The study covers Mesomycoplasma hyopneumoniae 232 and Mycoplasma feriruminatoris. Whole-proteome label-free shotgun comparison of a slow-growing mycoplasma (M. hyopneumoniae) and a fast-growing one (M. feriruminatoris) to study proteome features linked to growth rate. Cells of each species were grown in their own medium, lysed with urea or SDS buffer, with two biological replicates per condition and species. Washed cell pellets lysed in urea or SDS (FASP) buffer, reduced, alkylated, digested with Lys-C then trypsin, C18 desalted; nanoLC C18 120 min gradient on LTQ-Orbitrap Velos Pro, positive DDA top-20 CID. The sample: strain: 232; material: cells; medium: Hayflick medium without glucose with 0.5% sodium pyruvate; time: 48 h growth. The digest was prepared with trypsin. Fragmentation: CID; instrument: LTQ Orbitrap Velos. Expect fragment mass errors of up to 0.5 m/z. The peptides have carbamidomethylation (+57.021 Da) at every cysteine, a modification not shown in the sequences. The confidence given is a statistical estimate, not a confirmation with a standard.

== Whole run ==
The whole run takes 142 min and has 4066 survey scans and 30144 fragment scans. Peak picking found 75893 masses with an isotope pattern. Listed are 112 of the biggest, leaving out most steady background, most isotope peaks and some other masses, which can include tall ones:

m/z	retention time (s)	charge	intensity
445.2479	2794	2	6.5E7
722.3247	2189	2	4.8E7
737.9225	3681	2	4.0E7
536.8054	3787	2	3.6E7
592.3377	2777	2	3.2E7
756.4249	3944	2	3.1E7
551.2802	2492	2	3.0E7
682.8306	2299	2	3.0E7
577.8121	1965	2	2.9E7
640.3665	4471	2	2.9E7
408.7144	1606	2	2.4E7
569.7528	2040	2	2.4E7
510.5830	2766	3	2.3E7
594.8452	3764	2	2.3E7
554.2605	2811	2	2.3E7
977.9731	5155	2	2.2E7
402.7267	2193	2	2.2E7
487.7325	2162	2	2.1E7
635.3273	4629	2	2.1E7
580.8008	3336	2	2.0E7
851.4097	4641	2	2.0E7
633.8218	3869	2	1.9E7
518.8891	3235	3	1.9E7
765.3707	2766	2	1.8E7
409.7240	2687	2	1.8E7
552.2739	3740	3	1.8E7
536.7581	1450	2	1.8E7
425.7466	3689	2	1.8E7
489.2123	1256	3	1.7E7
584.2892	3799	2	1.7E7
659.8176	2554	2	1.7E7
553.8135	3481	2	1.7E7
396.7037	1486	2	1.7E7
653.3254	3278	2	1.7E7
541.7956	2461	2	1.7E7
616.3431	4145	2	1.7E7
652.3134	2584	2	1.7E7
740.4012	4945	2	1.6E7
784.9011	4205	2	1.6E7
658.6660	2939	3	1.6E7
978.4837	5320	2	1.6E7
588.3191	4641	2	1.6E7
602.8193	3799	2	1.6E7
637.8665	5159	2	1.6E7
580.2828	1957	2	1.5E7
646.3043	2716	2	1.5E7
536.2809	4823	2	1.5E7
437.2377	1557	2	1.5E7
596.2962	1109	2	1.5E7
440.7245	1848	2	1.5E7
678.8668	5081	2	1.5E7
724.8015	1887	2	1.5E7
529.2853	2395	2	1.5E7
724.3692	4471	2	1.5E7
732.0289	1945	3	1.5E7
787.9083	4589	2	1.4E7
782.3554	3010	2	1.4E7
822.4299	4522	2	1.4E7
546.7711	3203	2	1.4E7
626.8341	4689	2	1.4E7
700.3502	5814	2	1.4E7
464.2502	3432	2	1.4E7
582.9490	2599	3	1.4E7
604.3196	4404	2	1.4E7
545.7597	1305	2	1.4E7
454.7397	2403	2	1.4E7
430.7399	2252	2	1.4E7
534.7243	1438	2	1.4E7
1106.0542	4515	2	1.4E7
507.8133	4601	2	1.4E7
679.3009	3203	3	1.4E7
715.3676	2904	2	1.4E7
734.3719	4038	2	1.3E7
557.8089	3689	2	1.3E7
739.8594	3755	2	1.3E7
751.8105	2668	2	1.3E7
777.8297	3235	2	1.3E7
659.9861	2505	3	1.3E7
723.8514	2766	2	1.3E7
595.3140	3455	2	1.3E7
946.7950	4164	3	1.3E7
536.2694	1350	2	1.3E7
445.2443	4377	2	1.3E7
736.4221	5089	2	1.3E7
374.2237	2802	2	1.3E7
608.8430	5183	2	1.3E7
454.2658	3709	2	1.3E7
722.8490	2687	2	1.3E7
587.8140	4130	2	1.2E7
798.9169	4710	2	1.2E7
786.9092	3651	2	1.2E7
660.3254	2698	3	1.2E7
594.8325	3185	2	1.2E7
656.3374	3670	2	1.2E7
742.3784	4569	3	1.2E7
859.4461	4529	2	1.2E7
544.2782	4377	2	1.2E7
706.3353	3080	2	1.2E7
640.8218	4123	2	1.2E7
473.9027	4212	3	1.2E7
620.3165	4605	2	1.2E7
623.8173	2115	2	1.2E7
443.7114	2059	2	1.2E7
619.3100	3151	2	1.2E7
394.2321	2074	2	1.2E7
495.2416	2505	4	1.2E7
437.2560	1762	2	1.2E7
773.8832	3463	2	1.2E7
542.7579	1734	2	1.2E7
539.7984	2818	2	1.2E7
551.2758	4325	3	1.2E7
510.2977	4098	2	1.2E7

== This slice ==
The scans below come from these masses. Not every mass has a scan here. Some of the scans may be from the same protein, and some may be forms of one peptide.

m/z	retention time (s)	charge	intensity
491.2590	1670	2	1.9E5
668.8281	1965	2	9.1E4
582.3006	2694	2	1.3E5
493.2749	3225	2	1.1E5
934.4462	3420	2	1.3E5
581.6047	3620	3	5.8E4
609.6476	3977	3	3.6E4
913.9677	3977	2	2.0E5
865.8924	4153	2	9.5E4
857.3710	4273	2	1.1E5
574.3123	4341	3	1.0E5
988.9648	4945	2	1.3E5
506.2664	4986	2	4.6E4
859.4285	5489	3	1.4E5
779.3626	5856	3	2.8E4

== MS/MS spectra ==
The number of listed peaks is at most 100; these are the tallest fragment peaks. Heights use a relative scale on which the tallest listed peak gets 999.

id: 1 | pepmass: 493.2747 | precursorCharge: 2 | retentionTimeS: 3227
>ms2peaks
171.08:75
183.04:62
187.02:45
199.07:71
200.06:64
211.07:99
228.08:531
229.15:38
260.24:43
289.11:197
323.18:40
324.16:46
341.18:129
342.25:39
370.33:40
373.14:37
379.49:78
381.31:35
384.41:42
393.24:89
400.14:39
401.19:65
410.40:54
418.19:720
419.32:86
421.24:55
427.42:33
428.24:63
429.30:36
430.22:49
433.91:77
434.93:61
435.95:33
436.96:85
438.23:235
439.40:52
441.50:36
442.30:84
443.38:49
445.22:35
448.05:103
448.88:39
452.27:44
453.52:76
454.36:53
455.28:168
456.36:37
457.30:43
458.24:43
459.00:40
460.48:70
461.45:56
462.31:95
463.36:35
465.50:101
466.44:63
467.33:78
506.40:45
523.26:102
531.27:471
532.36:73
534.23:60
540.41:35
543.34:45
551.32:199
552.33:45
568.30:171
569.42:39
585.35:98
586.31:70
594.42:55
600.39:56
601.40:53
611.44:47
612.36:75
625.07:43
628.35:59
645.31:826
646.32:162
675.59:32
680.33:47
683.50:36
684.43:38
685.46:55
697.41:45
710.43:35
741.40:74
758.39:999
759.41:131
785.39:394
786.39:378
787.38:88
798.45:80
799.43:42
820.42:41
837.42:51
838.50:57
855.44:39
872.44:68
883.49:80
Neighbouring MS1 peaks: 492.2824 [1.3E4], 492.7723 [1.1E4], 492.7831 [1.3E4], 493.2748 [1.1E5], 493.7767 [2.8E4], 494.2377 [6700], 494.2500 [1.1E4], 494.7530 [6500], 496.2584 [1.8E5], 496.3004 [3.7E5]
Identified fragments: 758.39 [y6], 645.31 [y5], 418.19 [y3], 228.08 [b2], 531.27 [y4], 438.23 [b4-NH3], 551.32 [b5-NH3], 289.11 [y2], 568.30 [b5], 455.28 [b4], 646.32 [y5 isotope], 759.41 [y6 isotope], 341.18 [b3], 211.07 [b2-NH3], 419.32 [y3 isotope], 436.96 [y7 2+], 741.40 [y6-NH3], 532.36 [y4 isotope], 872.44 [y7], 401.19 [y3-NH3], 439.40 [b4-NH3 isotope], 680.33 [b6-NH3], 324.16 [b3-NH3], 697.41 [b6], 552.33 [b5-NH3 isotope], 400.14 [y3-H2O], 569.42 [b5 isotope], 855.44 [y7-NH3], 456.36 [b4 isotope]
Proposed sequence: LNLNIENR (99%)

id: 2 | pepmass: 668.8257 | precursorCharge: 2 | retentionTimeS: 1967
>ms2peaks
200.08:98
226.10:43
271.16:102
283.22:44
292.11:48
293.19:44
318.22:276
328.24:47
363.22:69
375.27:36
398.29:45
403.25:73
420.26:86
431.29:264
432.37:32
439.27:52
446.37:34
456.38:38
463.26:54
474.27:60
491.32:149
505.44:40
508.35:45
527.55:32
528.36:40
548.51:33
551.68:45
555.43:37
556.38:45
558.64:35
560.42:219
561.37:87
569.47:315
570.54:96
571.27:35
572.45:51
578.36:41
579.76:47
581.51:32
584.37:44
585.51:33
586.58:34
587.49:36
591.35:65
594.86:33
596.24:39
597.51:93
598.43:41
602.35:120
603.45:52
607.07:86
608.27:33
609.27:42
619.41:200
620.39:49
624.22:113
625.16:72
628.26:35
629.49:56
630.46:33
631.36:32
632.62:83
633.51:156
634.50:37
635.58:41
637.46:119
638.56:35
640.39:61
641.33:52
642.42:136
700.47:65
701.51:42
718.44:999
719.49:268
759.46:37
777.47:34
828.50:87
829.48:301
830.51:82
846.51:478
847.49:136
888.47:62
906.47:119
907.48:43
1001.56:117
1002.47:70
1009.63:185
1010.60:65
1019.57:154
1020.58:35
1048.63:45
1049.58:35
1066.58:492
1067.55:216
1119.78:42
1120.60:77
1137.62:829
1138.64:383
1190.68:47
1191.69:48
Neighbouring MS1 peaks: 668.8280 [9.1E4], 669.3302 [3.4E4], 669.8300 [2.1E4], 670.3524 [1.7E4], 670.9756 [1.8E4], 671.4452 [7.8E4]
Identified fragments: 718.44 [y7], 1137.62 [y11], 1066.58 [y10], 846.51 [y8], 1138.64 [y11 isotope], 569.47 [y11 2+], 829.48 [y8-NH3], 318.22 [y3], 719.49 [y7 isotope], 431.29 [y4], 560.42 [y5], 1067.55 [y10 isotope], 619.41 [b6], 1009.63 [y9], 633.51 [y12 2+], 1019.57 [b10], 491.32 [b5], 847.49 [y8 isotope], 602.35 [b6-NH3], 906.47 [b9], 1001.56 [b10-H2O], 271.16 [b3], 200.08 [b2], 828.50 [y8-H2O], 561.37 [y5 isotope], 830.51 [y8-NH3 isotope], 1120.60 [y11-NH3], 700.47 [y7-H2O], 1010.60 [y9 isotope], 591.35 [a6], 888.47 [b9-H2O], 474.27 [b5-NH3], 463.26 [a5], 603.45 [b6-NH3 isotope], 620.39 [b6 isotope], 1190.68 [b12], 328.24 [b4], 907.48 [b9 isotope], 759.46 [b8-H2O], 1020.58 [b10 isotope], 777.47 [b8], 432.37 [y4 isotope]
Proposed sequence: AQAGYQGTEIGNK (99%)

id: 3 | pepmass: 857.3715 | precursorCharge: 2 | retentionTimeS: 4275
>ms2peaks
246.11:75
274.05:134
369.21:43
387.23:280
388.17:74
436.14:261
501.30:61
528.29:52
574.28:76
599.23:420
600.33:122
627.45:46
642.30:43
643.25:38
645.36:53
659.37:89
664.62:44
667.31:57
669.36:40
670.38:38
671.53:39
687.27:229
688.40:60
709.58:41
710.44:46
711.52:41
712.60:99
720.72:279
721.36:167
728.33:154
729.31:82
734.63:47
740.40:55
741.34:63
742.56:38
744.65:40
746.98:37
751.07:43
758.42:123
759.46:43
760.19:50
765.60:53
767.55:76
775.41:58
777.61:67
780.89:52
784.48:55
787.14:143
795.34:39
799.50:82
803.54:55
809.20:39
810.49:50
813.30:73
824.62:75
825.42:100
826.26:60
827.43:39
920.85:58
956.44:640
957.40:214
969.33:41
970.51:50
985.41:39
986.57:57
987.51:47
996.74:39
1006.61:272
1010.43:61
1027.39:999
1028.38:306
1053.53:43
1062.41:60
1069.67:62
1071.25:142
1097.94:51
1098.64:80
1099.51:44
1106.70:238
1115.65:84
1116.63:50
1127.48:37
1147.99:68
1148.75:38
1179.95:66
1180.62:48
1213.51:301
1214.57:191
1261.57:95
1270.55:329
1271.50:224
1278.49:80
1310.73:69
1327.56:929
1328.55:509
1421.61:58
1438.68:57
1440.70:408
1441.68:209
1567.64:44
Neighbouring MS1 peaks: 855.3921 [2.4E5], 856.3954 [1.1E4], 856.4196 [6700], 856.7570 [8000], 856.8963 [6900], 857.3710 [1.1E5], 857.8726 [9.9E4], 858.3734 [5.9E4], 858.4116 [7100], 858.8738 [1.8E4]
Identified fragments: 1027.39 [y8], 1327.56 [y11], 956.44 [y7], 1328.55 [y11 isotope], 599.23 [y4], 1440.70 [y12], 1270.55 [y10], 1028.38 [y8 isotope], 1213.51 [y9], 387.23 [b3], 720.72 [y12 2+], 436.14 [y3], 687.27 [b6], 1271.50 [y10 isotope], 957.40 [y7 isotope], 1441.68 [y12 isotope], 1214.57 [y9 isotope], 728.33 [y5], 274.05 [b2], 758.42 [b7], 600.33 [y4 isotope], 825.42 [y6-NH3], 1261.57 [b11-NH3], 659.37 [a6], 1115.65 [b10], 729.31 [y5 isotope], 1278.49 [b11], 246.11 [a2], 388.17 [b3 isotope], 501.30 [b5], 1010.43 [y8-NH3], 826.26 [y6-NH3 isotope], 688.40 [b6 isotope], 1421.61 [b12-NH3], 986.57 [b9], 1438.68 [b12], 740.40 [b7-H2O], 1116.63 [b10 isotope], 1567.64 [b13], 759.46 [b7 isotope], 369.21 [b3-H2O], 669.36 [b6-H2O]
Proposed sequence: CLIGGWANNEYCEK (99%)

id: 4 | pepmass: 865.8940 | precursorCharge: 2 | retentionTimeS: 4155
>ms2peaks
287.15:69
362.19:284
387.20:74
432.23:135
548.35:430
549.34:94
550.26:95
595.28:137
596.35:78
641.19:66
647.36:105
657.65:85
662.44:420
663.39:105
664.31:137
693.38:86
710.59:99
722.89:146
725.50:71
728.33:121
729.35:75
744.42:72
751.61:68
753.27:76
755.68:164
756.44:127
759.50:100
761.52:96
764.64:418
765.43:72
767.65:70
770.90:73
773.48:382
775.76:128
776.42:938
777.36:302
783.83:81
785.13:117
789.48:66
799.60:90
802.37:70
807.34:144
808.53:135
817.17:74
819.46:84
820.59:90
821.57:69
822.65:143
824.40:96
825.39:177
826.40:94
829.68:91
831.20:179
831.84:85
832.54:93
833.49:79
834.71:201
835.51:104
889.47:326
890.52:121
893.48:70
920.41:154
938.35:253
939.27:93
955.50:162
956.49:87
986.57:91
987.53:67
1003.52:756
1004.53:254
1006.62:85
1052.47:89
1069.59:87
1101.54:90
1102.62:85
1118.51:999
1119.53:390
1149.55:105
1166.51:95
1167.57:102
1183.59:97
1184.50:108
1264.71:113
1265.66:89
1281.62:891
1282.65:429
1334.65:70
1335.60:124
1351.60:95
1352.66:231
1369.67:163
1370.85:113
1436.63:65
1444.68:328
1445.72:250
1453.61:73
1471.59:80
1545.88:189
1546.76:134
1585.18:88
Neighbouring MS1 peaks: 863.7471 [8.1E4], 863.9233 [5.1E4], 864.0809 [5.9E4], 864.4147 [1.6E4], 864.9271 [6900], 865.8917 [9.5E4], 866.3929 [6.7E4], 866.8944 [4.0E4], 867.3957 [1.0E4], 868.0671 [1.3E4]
Identified fragments: 1118.51 [y9], 776.42 [y6], 1281.62 [y10], 1003.52 [y8], 548.35 [y4], 1282.65 [y10 isotope], 662.44 [y5], 1119.53 [y9 isotope], 773.48 [y12 2+], 1444.68 [y11], 889.47 [y7], 777.36 [y6 isotope], 362.19 [y3], 1004.53 [y8 isotope], 938.35 [b8-NH3], 1445.72 [y11 isotope], 1352.66 [b11-NH3], 1545.88 [y12], 825.39 [b7-NH3], 1369.67 [b11], 955.50 [b8], 722.89 [y11 2+], 595.28 [b5-H2O], 432.23 [b4-H2O], 1546.76 [y12 isotope], 728.33 [b6], 890.52 [y7 isotope], 1370.85 [b11 isotope], 663.39 [y5 isotope], 1183.59 [b10], 824.40 [b7-H2O], 1351.60 [b11-H2O], 1166.51 [b10-NH3], 549.34 [y4 isotope], 826.40 [b7-NH3 isotope], 939.27 [b8-NH3 isotope], 1101.54 [y9-NH3], 1052.47 [b9-NH3], 1069.59 [b9], 956.49 [b8 isotope], 729.35 [b6 isotope], 1453.61 [b12-NH3], 287.15 [b3], 641.19 [y10 2+]
Proposed sequence: GQTYYDNLNNWTNK (99%)

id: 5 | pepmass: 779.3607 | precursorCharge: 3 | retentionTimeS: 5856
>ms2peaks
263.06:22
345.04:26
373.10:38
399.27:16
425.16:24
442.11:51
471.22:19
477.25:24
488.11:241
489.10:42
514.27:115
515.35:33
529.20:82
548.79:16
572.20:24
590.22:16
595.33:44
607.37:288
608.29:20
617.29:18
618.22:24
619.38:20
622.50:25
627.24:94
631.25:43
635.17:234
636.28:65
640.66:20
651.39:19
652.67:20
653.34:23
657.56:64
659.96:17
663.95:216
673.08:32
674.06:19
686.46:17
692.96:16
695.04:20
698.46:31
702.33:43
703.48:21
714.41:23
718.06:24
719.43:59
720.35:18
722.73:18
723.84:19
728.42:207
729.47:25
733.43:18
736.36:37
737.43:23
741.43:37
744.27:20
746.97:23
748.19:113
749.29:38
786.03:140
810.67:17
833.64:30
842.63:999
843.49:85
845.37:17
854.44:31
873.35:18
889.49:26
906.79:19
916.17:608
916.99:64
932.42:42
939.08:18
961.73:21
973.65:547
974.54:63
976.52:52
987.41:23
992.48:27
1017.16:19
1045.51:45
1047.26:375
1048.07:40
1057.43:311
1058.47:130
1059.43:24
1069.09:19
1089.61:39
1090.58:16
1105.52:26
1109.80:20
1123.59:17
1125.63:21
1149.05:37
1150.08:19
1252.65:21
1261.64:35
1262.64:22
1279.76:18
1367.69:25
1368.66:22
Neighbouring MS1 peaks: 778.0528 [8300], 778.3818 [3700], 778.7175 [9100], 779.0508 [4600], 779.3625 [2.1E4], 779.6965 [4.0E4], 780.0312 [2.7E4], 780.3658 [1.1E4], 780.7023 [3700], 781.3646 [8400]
Identified fragments: 842.63 [y14 2+], 916.17 [y15 2+], 973.65 [y16 2+], 1047.26 [y17 2+], 1057.43 [y9], 607.37 [y10 2+], 488.11 [b4-H2O], 635.17 [b5-H2O], 663.95 [y11 2+], 728.42 [y12 2+], 786.03 [y13 2+], 1058.47 [y9 isotope], 748.19 [b6-H2O], 529.20 [y9 2+], 595.33 [y5], 373.10 [b3-H2O], 992.48 [b8-H2O], 1105.52 [b9-H2O], 653.34 [b5]
Proposed sequence: ENFDFIDELRPSYDLYDGK (99%)

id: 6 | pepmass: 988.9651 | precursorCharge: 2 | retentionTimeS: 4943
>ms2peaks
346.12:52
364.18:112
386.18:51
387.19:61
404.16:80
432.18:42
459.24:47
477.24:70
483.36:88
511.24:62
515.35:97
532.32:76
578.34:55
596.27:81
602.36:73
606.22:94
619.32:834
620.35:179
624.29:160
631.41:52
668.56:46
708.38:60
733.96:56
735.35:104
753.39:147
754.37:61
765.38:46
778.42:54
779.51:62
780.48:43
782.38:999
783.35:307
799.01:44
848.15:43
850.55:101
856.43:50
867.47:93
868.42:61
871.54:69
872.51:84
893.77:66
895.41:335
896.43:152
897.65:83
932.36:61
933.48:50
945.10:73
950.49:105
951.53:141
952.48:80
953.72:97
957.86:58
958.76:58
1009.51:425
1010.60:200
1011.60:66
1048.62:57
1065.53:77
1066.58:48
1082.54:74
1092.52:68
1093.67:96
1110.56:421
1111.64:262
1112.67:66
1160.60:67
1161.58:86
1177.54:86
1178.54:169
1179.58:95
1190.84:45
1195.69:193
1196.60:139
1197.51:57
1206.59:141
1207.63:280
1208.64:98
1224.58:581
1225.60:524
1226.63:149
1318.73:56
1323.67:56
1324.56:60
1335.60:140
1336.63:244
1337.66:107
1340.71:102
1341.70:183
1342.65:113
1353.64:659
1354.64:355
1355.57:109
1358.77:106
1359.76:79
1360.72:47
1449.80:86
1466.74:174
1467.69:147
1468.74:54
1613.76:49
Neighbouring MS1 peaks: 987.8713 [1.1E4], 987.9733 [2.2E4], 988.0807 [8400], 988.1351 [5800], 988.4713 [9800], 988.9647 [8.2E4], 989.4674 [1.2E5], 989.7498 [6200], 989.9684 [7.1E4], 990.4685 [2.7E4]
Identified fragments: 782.38 [y6], 619.32 [y5], 1353.64 [y11], 1224.58 [y10], 1225.60 [y10 isotope], 1009.51 [y8], 1110.56 [y9], 1354.64 [y11 isotope], 895.41 [y7], 783.35 [y6 isotope], 1207.63 [y10-NH3], 1111.64 [y9 isotope], 1336.63 [y11-NH3], 1010.60 [y8 isotope], 1195.69 [b10], 1341.70 [b11-NH3], 620.35 [y5 isotope], 1466.74 [y12], 1178.54 [b10-NH3], 624.29 [b5], 896.43 [y7 isotope], 1467.69 [y12 isotope], 753.39 [b6], 1206.59 [y10-H2O], 1335.60 [y11-H2O], 1196.60 [b10 isotope], 1342.65 [b11-NH3 isotope], 364.18 [b3], 1337.66 [y11-NH3 isotope], 1358.77 [b11], 950.49 [b8-H2O], 735.35 [b6-H2O], 1340.71 [b11-H2O], 1208.64 [y10-NH3 isotope], 515.35 [y4-NH3], 1179.58 [b10-NH3 isotope], 606.22 [b5-H2O], 867.47 [b7], 1177.54 [b10-H2O], 596.27 [a5], 404.16 [y3], 1359.76 [b11 isotope], 1065.53 [b9-NH3], 532.32 [y4], 1082.54 [b9], 602.36 [y5-NH3], 1092.52 [y9-H2O], 511.24 [b4], 387.19 [y3-NH3], 754.37 [b6 isotope], 868.42 [b7 isotope], 733.96 [y12 2+], 346.12 [b3-H2O], 386.18 [y3-H2O], 1613.76 [y13], 1066.58 [b9-NH3 isotope], 765.38 [y6-NH3]
Proposed sequence: FTDFLENTNLYSQQEK (99%)

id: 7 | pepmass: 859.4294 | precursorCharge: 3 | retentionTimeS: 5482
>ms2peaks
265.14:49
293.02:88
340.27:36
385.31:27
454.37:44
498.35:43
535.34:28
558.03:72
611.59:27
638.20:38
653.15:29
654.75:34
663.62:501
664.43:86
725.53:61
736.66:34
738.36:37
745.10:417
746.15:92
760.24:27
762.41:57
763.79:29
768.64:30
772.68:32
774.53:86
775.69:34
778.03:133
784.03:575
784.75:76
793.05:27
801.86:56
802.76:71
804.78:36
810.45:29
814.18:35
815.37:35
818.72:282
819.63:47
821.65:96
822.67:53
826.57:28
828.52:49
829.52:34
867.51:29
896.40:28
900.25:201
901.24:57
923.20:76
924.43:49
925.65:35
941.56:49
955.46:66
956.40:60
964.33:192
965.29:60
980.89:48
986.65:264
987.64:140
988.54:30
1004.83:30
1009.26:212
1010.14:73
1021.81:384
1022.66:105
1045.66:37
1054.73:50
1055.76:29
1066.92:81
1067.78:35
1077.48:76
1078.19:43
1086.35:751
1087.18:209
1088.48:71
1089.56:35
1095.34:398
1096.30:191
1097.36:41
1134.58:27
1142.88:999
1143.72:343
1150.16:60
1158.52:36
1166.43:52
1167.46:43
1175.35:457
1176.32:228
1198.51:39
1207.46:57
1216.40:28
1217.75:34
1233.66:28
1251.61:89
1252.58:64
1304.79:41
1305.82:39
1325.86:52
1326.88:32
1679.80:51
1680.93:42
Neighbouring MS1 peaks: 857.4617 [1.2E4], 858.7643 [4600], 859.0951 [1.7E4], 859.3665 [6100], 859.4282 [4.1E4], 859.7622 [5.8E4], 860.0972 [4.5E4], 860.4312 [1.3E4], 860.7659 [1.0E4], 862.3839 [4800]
Identified fragments: 1142.88 [y18 2+], 1086.35 [y17 2+], 663.62 [y11 2+], 745.10 [y12 2+], 1021.81 [y16 2+], 818.72 [y13 2+], 986.65 [y8], 900.25 [y14 2+], 964.33 [y15 2+], 987.64 [y8 isotope], 1251.61 [b9], 293.02 [b2], 774.53 [y6], 1088.48 [b8], 1252.58 [b9 isotope], 1325.86 [y11], 265.14 [a2], 941.56 [b7], 498.35 [y4], 1089.56 [b8 isotope], 775.69 [y6 isotope], 1326.88 [y11 isotope], 535.34 [b4], 385.31 [y3], 611.59 [y5]
Proposed sequence: YEIEDQYFYPNKPDYLILPR (99%)

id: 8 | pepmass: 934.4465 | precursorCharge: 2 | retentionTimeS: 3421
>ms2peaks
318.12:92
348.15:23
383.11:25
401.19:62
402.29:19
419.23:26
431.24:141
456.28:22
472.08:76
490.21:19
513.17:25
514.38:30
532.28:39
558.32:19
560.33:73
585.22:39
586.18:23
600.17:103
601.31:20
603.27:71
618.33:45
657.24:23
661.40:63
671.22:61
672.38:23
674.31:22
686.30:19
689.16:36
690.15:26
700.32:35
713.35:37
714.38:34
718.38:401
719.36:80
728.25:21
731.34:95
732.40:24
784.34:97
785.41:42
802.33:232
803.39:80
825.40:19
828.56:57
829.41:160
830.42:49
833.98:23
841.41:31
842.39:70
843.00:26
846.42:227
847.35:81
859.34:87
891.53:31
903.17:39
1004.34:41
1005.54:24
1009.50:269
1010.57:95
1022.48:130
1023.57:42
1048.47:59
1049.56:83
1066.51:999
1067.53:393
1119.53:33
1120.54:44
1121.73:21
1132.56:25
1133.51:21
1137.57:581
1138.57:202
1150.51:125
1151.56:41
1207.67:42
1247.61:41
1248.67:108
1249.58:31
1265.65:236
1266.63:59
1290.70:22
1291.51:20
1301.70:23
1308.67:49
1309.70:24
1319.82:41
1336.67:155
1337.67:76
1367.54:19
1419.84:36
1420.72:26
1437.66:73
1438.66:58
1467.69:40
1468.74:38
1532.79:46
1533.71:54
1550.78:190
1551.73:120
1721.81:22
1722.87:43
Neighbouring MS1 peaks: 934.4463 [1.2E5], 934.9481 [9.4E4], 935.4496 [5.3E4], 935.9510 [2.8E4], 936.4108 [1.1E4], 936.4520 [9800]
Relative to scan 2, this peptide measures about 531.24 Da heavier. Shared peaks include that scan's y3, y4, y5, y7, y8, y9, y10 and y11. Shifted by that mass: scan 2's b2 to 731.34 (b7 here), b3 to 802.33 (b8 here), b4 to 859.34 (b9 here), b5 to 1022.48 (b10 here), b6 to 1150.51 (b11 here).
Identified fragments: 1066.51 [y10], 1137.57 [y11], 718.38 [y7], 1067.53 [y10 isotope], 1009.50 [y9], 1265.65 [y12], 802.33 [b8], 846.42 [y8], 1138.57 [y11 isotope], 1550.78 [b15], 829.41 [y8-NH3], 1336.67 [y13], 431.24 [y4], 1022.48 [b10], 1150.51 [b11], 1551.73 [b15 isotope], 1248.67 [y12-NH3], 784.34 [b8-H2O], 731.34 [b7], 1010.57 [y9 isotope], 318.12 [y3], 859.34 [b9], 1049.56 [y10-NH3], 847.35 [y8 isotope], 719.36 [y7 isotope], 803.39 [b8 isotope], 1337.67 [y13 isotope], 1437.66 [b14], 560.33 [y5], 603.27 [b6], 661.40 [y6], 401.19 [b4], 1048.47 [y10-H2O], 1266.63 [y12 isotope], 1438.66 [b14 isotope], 1533.71 [b15-NH3], 1308.67 [b13], 830.42 [y8-NH3 isotope], 1532.79 [b15-H2O], 1120.54 [y11-NH3], 1023.57 [b10 isotope], 1207.67 [b12], 1151.56 [b11 isotope], 1247.61 [y12-H2O], 1467.69 [y14], 585.22 [b6-H2O], 532.28 [b5], 1468.74 [y14 isotope], 713.35 [b7-H2O], 700.32 [y7-H2O], 1119.53 [y11-H2O], 1249.58 [y12-NH3 isotope], 841.41 [b9-H2O], 514.38 [b5-H2O], 383.11 [b4-H2O], 1132.56 [b11-H2O], 1309.70 [b13 isotope], 732.40 [b7 isotope], 1721.81 [b17], 1121.73 [y11-NH3 isotope], 402.29 [b4 isotope]
Proposed sequence: AISEMAQAGYQGTEIGNK (99%)

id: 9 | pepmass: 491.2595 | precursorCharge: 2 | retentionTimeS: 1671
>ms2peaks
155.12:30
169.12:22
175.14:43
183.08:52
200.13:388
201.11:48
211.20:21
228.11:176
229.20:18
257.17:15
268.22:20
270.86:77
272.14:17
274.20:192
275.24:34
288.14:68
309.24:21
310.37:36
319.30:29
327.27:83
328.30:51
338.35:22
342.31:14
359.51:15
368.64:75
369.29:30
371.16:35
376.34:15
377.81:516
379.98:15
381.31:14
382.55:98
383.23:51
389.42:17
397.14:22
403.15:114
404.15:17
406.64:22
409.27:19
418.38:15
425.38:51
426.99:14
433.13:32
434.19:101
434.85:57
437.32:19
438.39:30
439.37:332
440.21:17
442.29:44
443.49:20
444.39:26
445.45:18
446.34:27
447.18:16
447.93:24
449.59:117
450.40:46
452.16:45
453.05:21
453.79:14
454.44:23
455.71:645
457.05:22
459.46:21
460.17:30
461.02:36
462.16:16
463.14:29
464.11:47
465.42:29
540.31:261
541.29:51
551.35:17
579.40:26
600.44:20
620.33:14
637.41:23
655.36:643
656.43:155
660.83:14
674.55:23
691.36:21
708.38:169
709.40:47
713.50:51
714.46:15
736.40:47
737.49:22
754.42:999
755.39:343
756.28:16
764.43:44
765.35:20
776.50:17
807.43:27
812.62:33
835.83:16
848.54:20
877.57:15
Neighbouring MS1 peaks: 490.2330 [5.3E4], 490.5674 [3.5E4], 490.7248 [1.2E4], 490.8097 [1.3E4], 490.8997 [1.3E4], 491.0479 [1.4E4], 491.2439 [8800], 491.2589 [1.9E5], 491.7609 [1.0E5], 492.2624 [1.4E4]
Identified fragments: 754.42 [y6], 655.36 [y5], 377.81 [y6 2+], 200.13 [a2], 755.39 [y6 isotope], 540.31 [y4], 274.20 [y2], 228.11 [b2], 708.38 [b6], 656.43 [y5 isotope], 403.15 [y3], 434.19 [y7 2+], 327.27 [b3], 541.29 [y4 isotope], 736.40 [y6-H2O], 709.40 [b6 isotope], 442.29 [b4], 175.14 [y1], 807.43 [b7], 579.40 [b5], 637.41 [y5-H2O], 737.49 [y6-H2O isotope], 211.20 [b2-NH3], 309.24 [b3-H2O], 691.36 [b6-NH3], 404.15 [y3 isotope]
Proposed sequence: NIVDHEVR (99%)

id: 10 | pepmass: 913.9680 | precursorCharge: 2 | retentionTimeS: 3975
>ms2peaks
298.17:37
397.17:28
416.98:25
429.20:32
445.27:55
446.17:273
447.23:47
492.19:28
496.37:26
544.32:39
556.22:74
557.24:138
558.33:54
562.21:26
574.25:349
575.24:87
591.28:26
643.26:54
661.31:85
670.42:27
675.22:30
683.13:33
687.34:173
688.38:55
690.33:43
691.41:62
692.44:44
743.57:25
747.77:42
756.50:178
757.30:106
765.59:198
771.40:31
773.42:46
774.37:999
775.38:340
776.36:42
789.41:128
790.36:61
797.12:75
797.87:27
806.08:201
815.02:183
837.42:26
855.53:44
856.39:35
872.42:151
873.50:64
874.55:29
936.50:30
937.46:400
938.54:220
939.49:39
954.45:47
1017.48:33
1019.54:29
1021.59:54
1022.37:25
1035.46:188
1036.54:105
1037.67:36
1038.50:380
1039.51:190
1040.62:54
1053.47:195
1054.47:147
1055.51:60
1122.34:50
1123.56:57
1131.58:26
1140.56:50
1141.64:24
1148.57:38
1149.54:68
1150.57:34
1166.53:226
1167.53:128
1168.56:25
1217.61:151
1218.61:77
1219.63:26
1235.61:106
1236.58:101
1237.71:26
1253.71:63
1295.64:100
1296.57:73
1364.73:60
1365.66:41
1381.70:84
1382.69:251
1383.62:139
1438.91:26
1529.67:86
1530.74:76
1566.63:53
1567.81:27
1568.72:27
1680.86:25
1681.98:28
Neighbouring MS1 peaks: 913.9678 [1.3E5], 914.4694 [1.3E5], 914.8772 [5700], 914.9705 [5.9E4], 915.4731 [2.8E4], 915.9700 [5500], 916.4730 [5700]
Identified fragments: 774.37 [y7], 937.46 [y8], 1038.50 [y9], 574.25 [y5], 775.38 [y7 isotope], 446.17 [y4], 1382.69 [y12], 1166.53 [y10], 938.54 [y8 isotope], 806.08 [y14-H2O 2+], 765.59 [y13 2+], 1053.47 [b9], 1039.51 [y9 isotope], 1035.46 [b9-H2O], 815.02 [y14 2+], 756.50 [y13-H2O 2+ or y7-H2O], 687.34 [y6], 872.42 [b8-H2O], 1054.47 [b9 isotope], 1383.62 [y12 isotope], 557.24 [y5-NH3], 1167.53 [y10 isotope], 789.41 [b7], 1235.61 [b11-H2O], 1036.54 [b9-H2O isotope], 1295.64 [y11], 575.24 [y5 isotope], 1529.67 [y13], 661.31 [b6], 1381.70 [b12], 1530.74 [y13 isotope], 556.22 [y5-H2O], 1296.57 [y11 isotope], 1149.54 [y10-NH3], 1253.71 [b11], 790.36 [b7 isotope], 1123.56 [b10-NH3], 688.38 [y6 isotope], 445.27 [b4], 558.33 [y5-NH3 isotope], 643.26 [b6-H2O], 1566.63 [b14], 1140.56 [b10], 447.23 [y4 isotope], 1148.57 [y10-H2O], 298.17 [b3], 1150.57 [y10-NH3 isotope], 429.20 [y4-NH3], 771.40 [b7-H2O], 1681.98 [b15 isotope], 1567.81 [b14 isotope], 1680.86 [b15], 1141.64 [b10 isotope]
Proposed sequence: VVVFSEQTYSIQGQNK (99%)

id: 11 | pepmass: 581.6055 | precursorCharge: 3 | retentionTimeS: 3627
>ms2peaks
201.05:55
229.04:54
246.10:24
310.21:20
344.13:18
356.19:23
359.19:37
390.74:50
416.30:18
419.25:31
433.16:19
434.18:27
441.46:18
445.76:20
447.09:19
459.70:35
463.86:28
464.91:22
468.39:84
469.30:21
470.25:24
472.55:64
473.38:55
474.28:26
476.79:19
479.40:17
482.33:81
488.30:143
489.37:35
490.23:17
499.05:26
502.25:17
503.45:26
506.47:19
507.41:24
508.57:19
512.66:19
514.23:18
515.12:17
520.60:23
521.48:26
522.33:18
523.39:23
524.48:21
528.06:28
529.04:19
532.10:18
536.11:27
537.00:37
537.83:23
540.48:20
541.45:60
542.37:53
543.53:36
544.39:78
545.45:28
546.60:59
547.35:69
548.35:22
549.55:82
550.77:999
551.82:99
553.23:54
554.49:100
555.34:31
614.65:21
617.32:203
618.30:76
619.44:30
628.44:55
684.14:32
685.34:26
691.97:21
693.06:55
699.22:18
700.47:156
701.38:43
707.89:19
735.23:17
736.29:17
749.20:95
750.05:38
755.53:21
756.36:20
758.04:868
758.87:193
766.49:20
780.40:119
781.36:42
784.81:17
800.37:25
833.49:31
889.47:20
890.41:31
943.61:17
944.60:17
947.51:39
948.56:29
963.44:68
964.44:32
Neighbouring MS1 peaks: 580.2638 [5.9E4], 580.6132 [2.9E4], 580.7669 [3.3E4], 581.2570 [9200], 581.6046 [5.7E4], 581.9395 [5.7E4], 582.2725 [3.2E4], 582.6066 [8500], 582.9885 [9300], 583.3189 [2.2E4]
Identified fragments: 758.04 [y12 2+], 617.32 [y5], 700.47 [y11 2+], 488.30 [y4], 780.40 [y6], 749.20 [b12 2+ or y12-H2O 2+], 482.33 [b8 2+], 618.30 [y5 isotope], 963.44 [b8], 781.36 [y6 isotope], 359.19 [y3], 489.37 [y4 isotope], 964.44 [b8 isotope], 800.37 [b7], 246.10 [y2]
Proposed sequence: DLDGRDQYYEEIAR (99%)

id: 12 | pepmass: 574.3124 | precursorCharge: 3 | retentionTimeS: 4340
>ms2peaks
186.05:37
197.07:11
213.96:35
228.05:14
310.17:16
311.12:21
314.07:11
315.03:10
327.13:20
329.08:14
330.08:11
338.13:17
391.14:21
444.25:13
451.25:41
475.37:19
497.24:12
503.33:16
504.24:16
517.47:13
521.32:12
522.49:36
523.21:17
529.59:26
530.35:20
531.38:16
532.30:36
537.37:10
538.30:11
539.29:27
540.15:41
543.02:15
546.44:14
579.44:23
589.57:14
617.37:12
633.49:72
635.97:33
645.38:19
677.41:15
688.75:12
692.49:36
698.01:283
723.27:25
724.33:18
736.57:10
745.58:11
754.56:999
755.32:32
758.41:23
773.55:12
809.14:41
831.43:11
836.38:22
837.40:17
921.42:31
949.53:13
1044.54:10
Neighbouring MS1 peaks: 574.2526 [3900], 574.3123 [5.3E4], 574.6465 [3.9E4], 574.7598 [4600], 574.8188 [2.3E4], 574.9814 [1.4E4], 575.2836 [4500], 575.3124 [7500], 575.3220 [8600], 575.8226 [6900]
Identified fragments: 754.56 [y12 2+], 698.01 [y11 2+], 633.49 [y10 2+], 451.25 [y3], 186.05 [a2], 692.49 [b12 2+], 213.96 [b2], 635.97 [b11 2+], 579.44 [b10 2+], 327.13 [b3]
Proposed sequence: NVIESSREELILYR (99%)

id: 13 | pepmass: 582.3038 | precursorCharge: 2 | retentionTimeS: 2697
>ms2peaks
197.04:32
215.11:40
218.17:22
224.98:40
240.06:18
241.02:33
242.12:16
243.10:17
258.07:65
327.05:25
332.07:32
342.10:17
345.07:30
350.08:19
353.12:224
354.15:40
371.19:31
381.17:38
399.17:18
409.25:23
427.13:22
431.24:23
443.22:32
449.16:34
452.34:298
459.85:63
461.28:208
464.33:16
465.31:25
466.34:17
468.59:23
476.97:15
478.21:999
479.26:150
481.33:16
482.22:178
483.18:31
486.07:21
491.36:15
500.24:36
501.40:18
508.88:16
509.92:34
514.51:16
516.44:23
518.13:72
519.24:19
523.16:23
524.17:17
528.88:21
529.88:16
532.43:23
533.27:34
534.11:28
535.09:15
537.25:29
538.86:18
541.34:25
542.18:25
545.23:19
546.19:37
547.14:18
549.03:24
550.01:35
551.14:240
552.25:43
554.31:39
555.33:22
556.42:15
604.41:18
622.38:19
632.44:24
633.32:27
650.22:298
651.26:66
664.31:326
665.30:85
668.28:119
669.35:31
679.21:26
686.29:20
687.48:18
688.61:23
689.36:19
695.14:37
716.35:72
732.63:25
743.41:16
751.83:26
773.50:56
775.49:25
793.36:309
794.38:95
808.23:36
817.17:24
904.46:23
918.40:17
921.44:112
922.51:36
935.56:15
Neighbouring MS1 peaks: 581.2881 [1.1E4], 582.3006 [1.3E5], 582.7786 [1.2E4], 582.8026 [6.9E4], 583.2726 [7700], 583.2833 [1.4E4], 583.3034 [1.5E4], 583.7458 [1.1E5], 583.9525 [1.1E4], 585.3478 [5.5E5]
Identified fragments: 478.21 [y4], 664.31 [y6], 793.36 [y7], 452.34 [y8-H2O 2+], 353.12 [b3-H2O], 461.28 [y8 2+ or y4-NH3], 482.22 [b4-H2O], 479.26 [y4 isotope], 668.28 [b6-H2O], 921.44 [y8], 794.38 [y7 isotope], 665.30 [y6 isotope], 215.11 [a2], 381.17 [y3], 500.24 [b4], 922.51 [y8 isotope], 371.19 [b3], 218.17 [y2]
Proposed sequence: EIQESVPYAK (99%)

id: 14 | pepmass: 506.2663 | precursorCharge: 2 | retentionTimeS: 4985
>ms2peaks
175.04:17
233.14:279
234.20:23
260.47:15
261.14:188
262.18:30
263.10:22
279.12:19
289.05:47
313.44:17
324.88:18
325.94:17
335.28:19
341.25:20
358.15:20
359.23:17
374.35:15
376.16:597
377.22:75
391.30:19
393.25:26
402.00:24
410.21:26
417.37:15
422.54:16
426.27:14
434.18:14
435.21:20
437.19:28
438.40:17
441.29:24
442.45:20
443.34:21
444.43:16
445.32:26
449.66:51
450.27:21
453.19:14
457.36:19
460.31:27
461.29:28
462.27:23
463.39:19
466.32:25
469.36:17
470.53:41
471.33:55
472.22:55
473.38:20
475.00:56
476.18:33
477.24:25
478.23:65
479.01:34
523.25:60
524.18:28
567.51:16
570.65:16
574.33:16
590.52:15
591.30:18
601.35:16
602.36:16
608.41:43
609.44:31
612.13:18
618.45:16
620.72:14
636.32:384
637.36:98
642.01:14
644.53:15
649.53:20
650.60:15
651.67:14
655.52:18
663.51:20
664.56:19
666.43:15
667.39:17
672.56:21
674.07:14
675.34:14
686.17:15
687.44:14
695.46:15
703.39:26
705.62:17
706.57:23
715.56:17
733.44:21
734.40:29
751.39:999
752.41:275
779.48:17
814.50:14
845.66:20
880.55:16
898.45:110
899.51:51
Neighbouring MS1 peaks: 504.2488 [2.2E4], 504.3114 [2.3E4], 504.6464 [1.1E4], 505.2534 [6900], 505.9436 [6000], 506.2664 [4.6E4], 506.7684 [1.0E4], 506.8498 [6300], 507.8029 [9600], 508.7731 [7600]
Identified fragments: 751.39 [y6], 376.16 [y3 or b3], 636.32 [y5], 233.14 [a2], 752.41 [y6 isotope], 261.14 [b2], 898.45 [y7], 637.36 [y5 isotope], 523.25 [b4], 472.22 [y4-NH3], 471.33 [y4-H2O], 899.51 [y7 isotope], 289.05 [y2], 734.40 [y6-NH3], 524.18 [b4 isotope], 733.44 [y6-H2O], 473.38 [y4-NH3 isotope]
Proposed sequence: IFDFLSNR (99%)

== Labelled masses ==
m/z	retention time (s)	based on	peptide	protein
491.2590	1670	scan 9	NIVDHEVR	mhp583
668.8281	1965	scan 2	AQAGYQGTEIGNK	iolE
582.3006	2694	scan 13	EIQESVPYAK	mhp583
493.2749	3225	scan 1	LNLNIENR	mhp583
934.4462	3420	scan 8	AISEMAQAGYQGTEIGNK	iolE
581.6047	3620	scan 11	DLDGRDQYYEEIAR	mhp583
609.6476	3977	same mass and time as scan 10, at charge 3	VVVFSEQTYSIQGQNK	iolE
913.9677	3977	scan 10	VVVFSEQTYSIQGQNK	iolE
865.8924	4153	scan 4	GQTYYDNLNNWTNK	mhp583
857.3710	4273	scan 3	CLIGGWANNEYCEK	mhp583
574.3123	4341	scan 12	NVIESSREELILYR	mhp583
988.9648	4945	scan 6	FTDFLENTNLYSQQEK	mhp583
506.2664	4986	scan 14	IFDFLSNR	mhp583
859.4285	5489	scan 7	YEIEDQYFYPNKPDYLILPR	mhp583
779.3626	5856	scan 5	ENFDFIDELRPSYDLYDGK	mhp583

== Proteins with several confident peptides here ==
- Scans 1, 3, 4, 5, 6, 7, 9, 11, 12, 13 and 14: 11 peptides of Uncharacterized protein (mhp583, Q5ZZX4, Mesomycoplasma hyopneumoniae). These scans cover residues 33-40, 111-124, 128-146, 195-204, 215-222, 288-295, 322-335, 350-369, 500-513, 530-545 and 558-571 of its 589 residues.
- Scans 2, 8 and 10: 3 peptides of Inosose dehydratase (iolE, Q601Q3, Mesomycoplasma hyopneumoniae). These scans cover residues 36-53 and 106-121 of its 300 residues.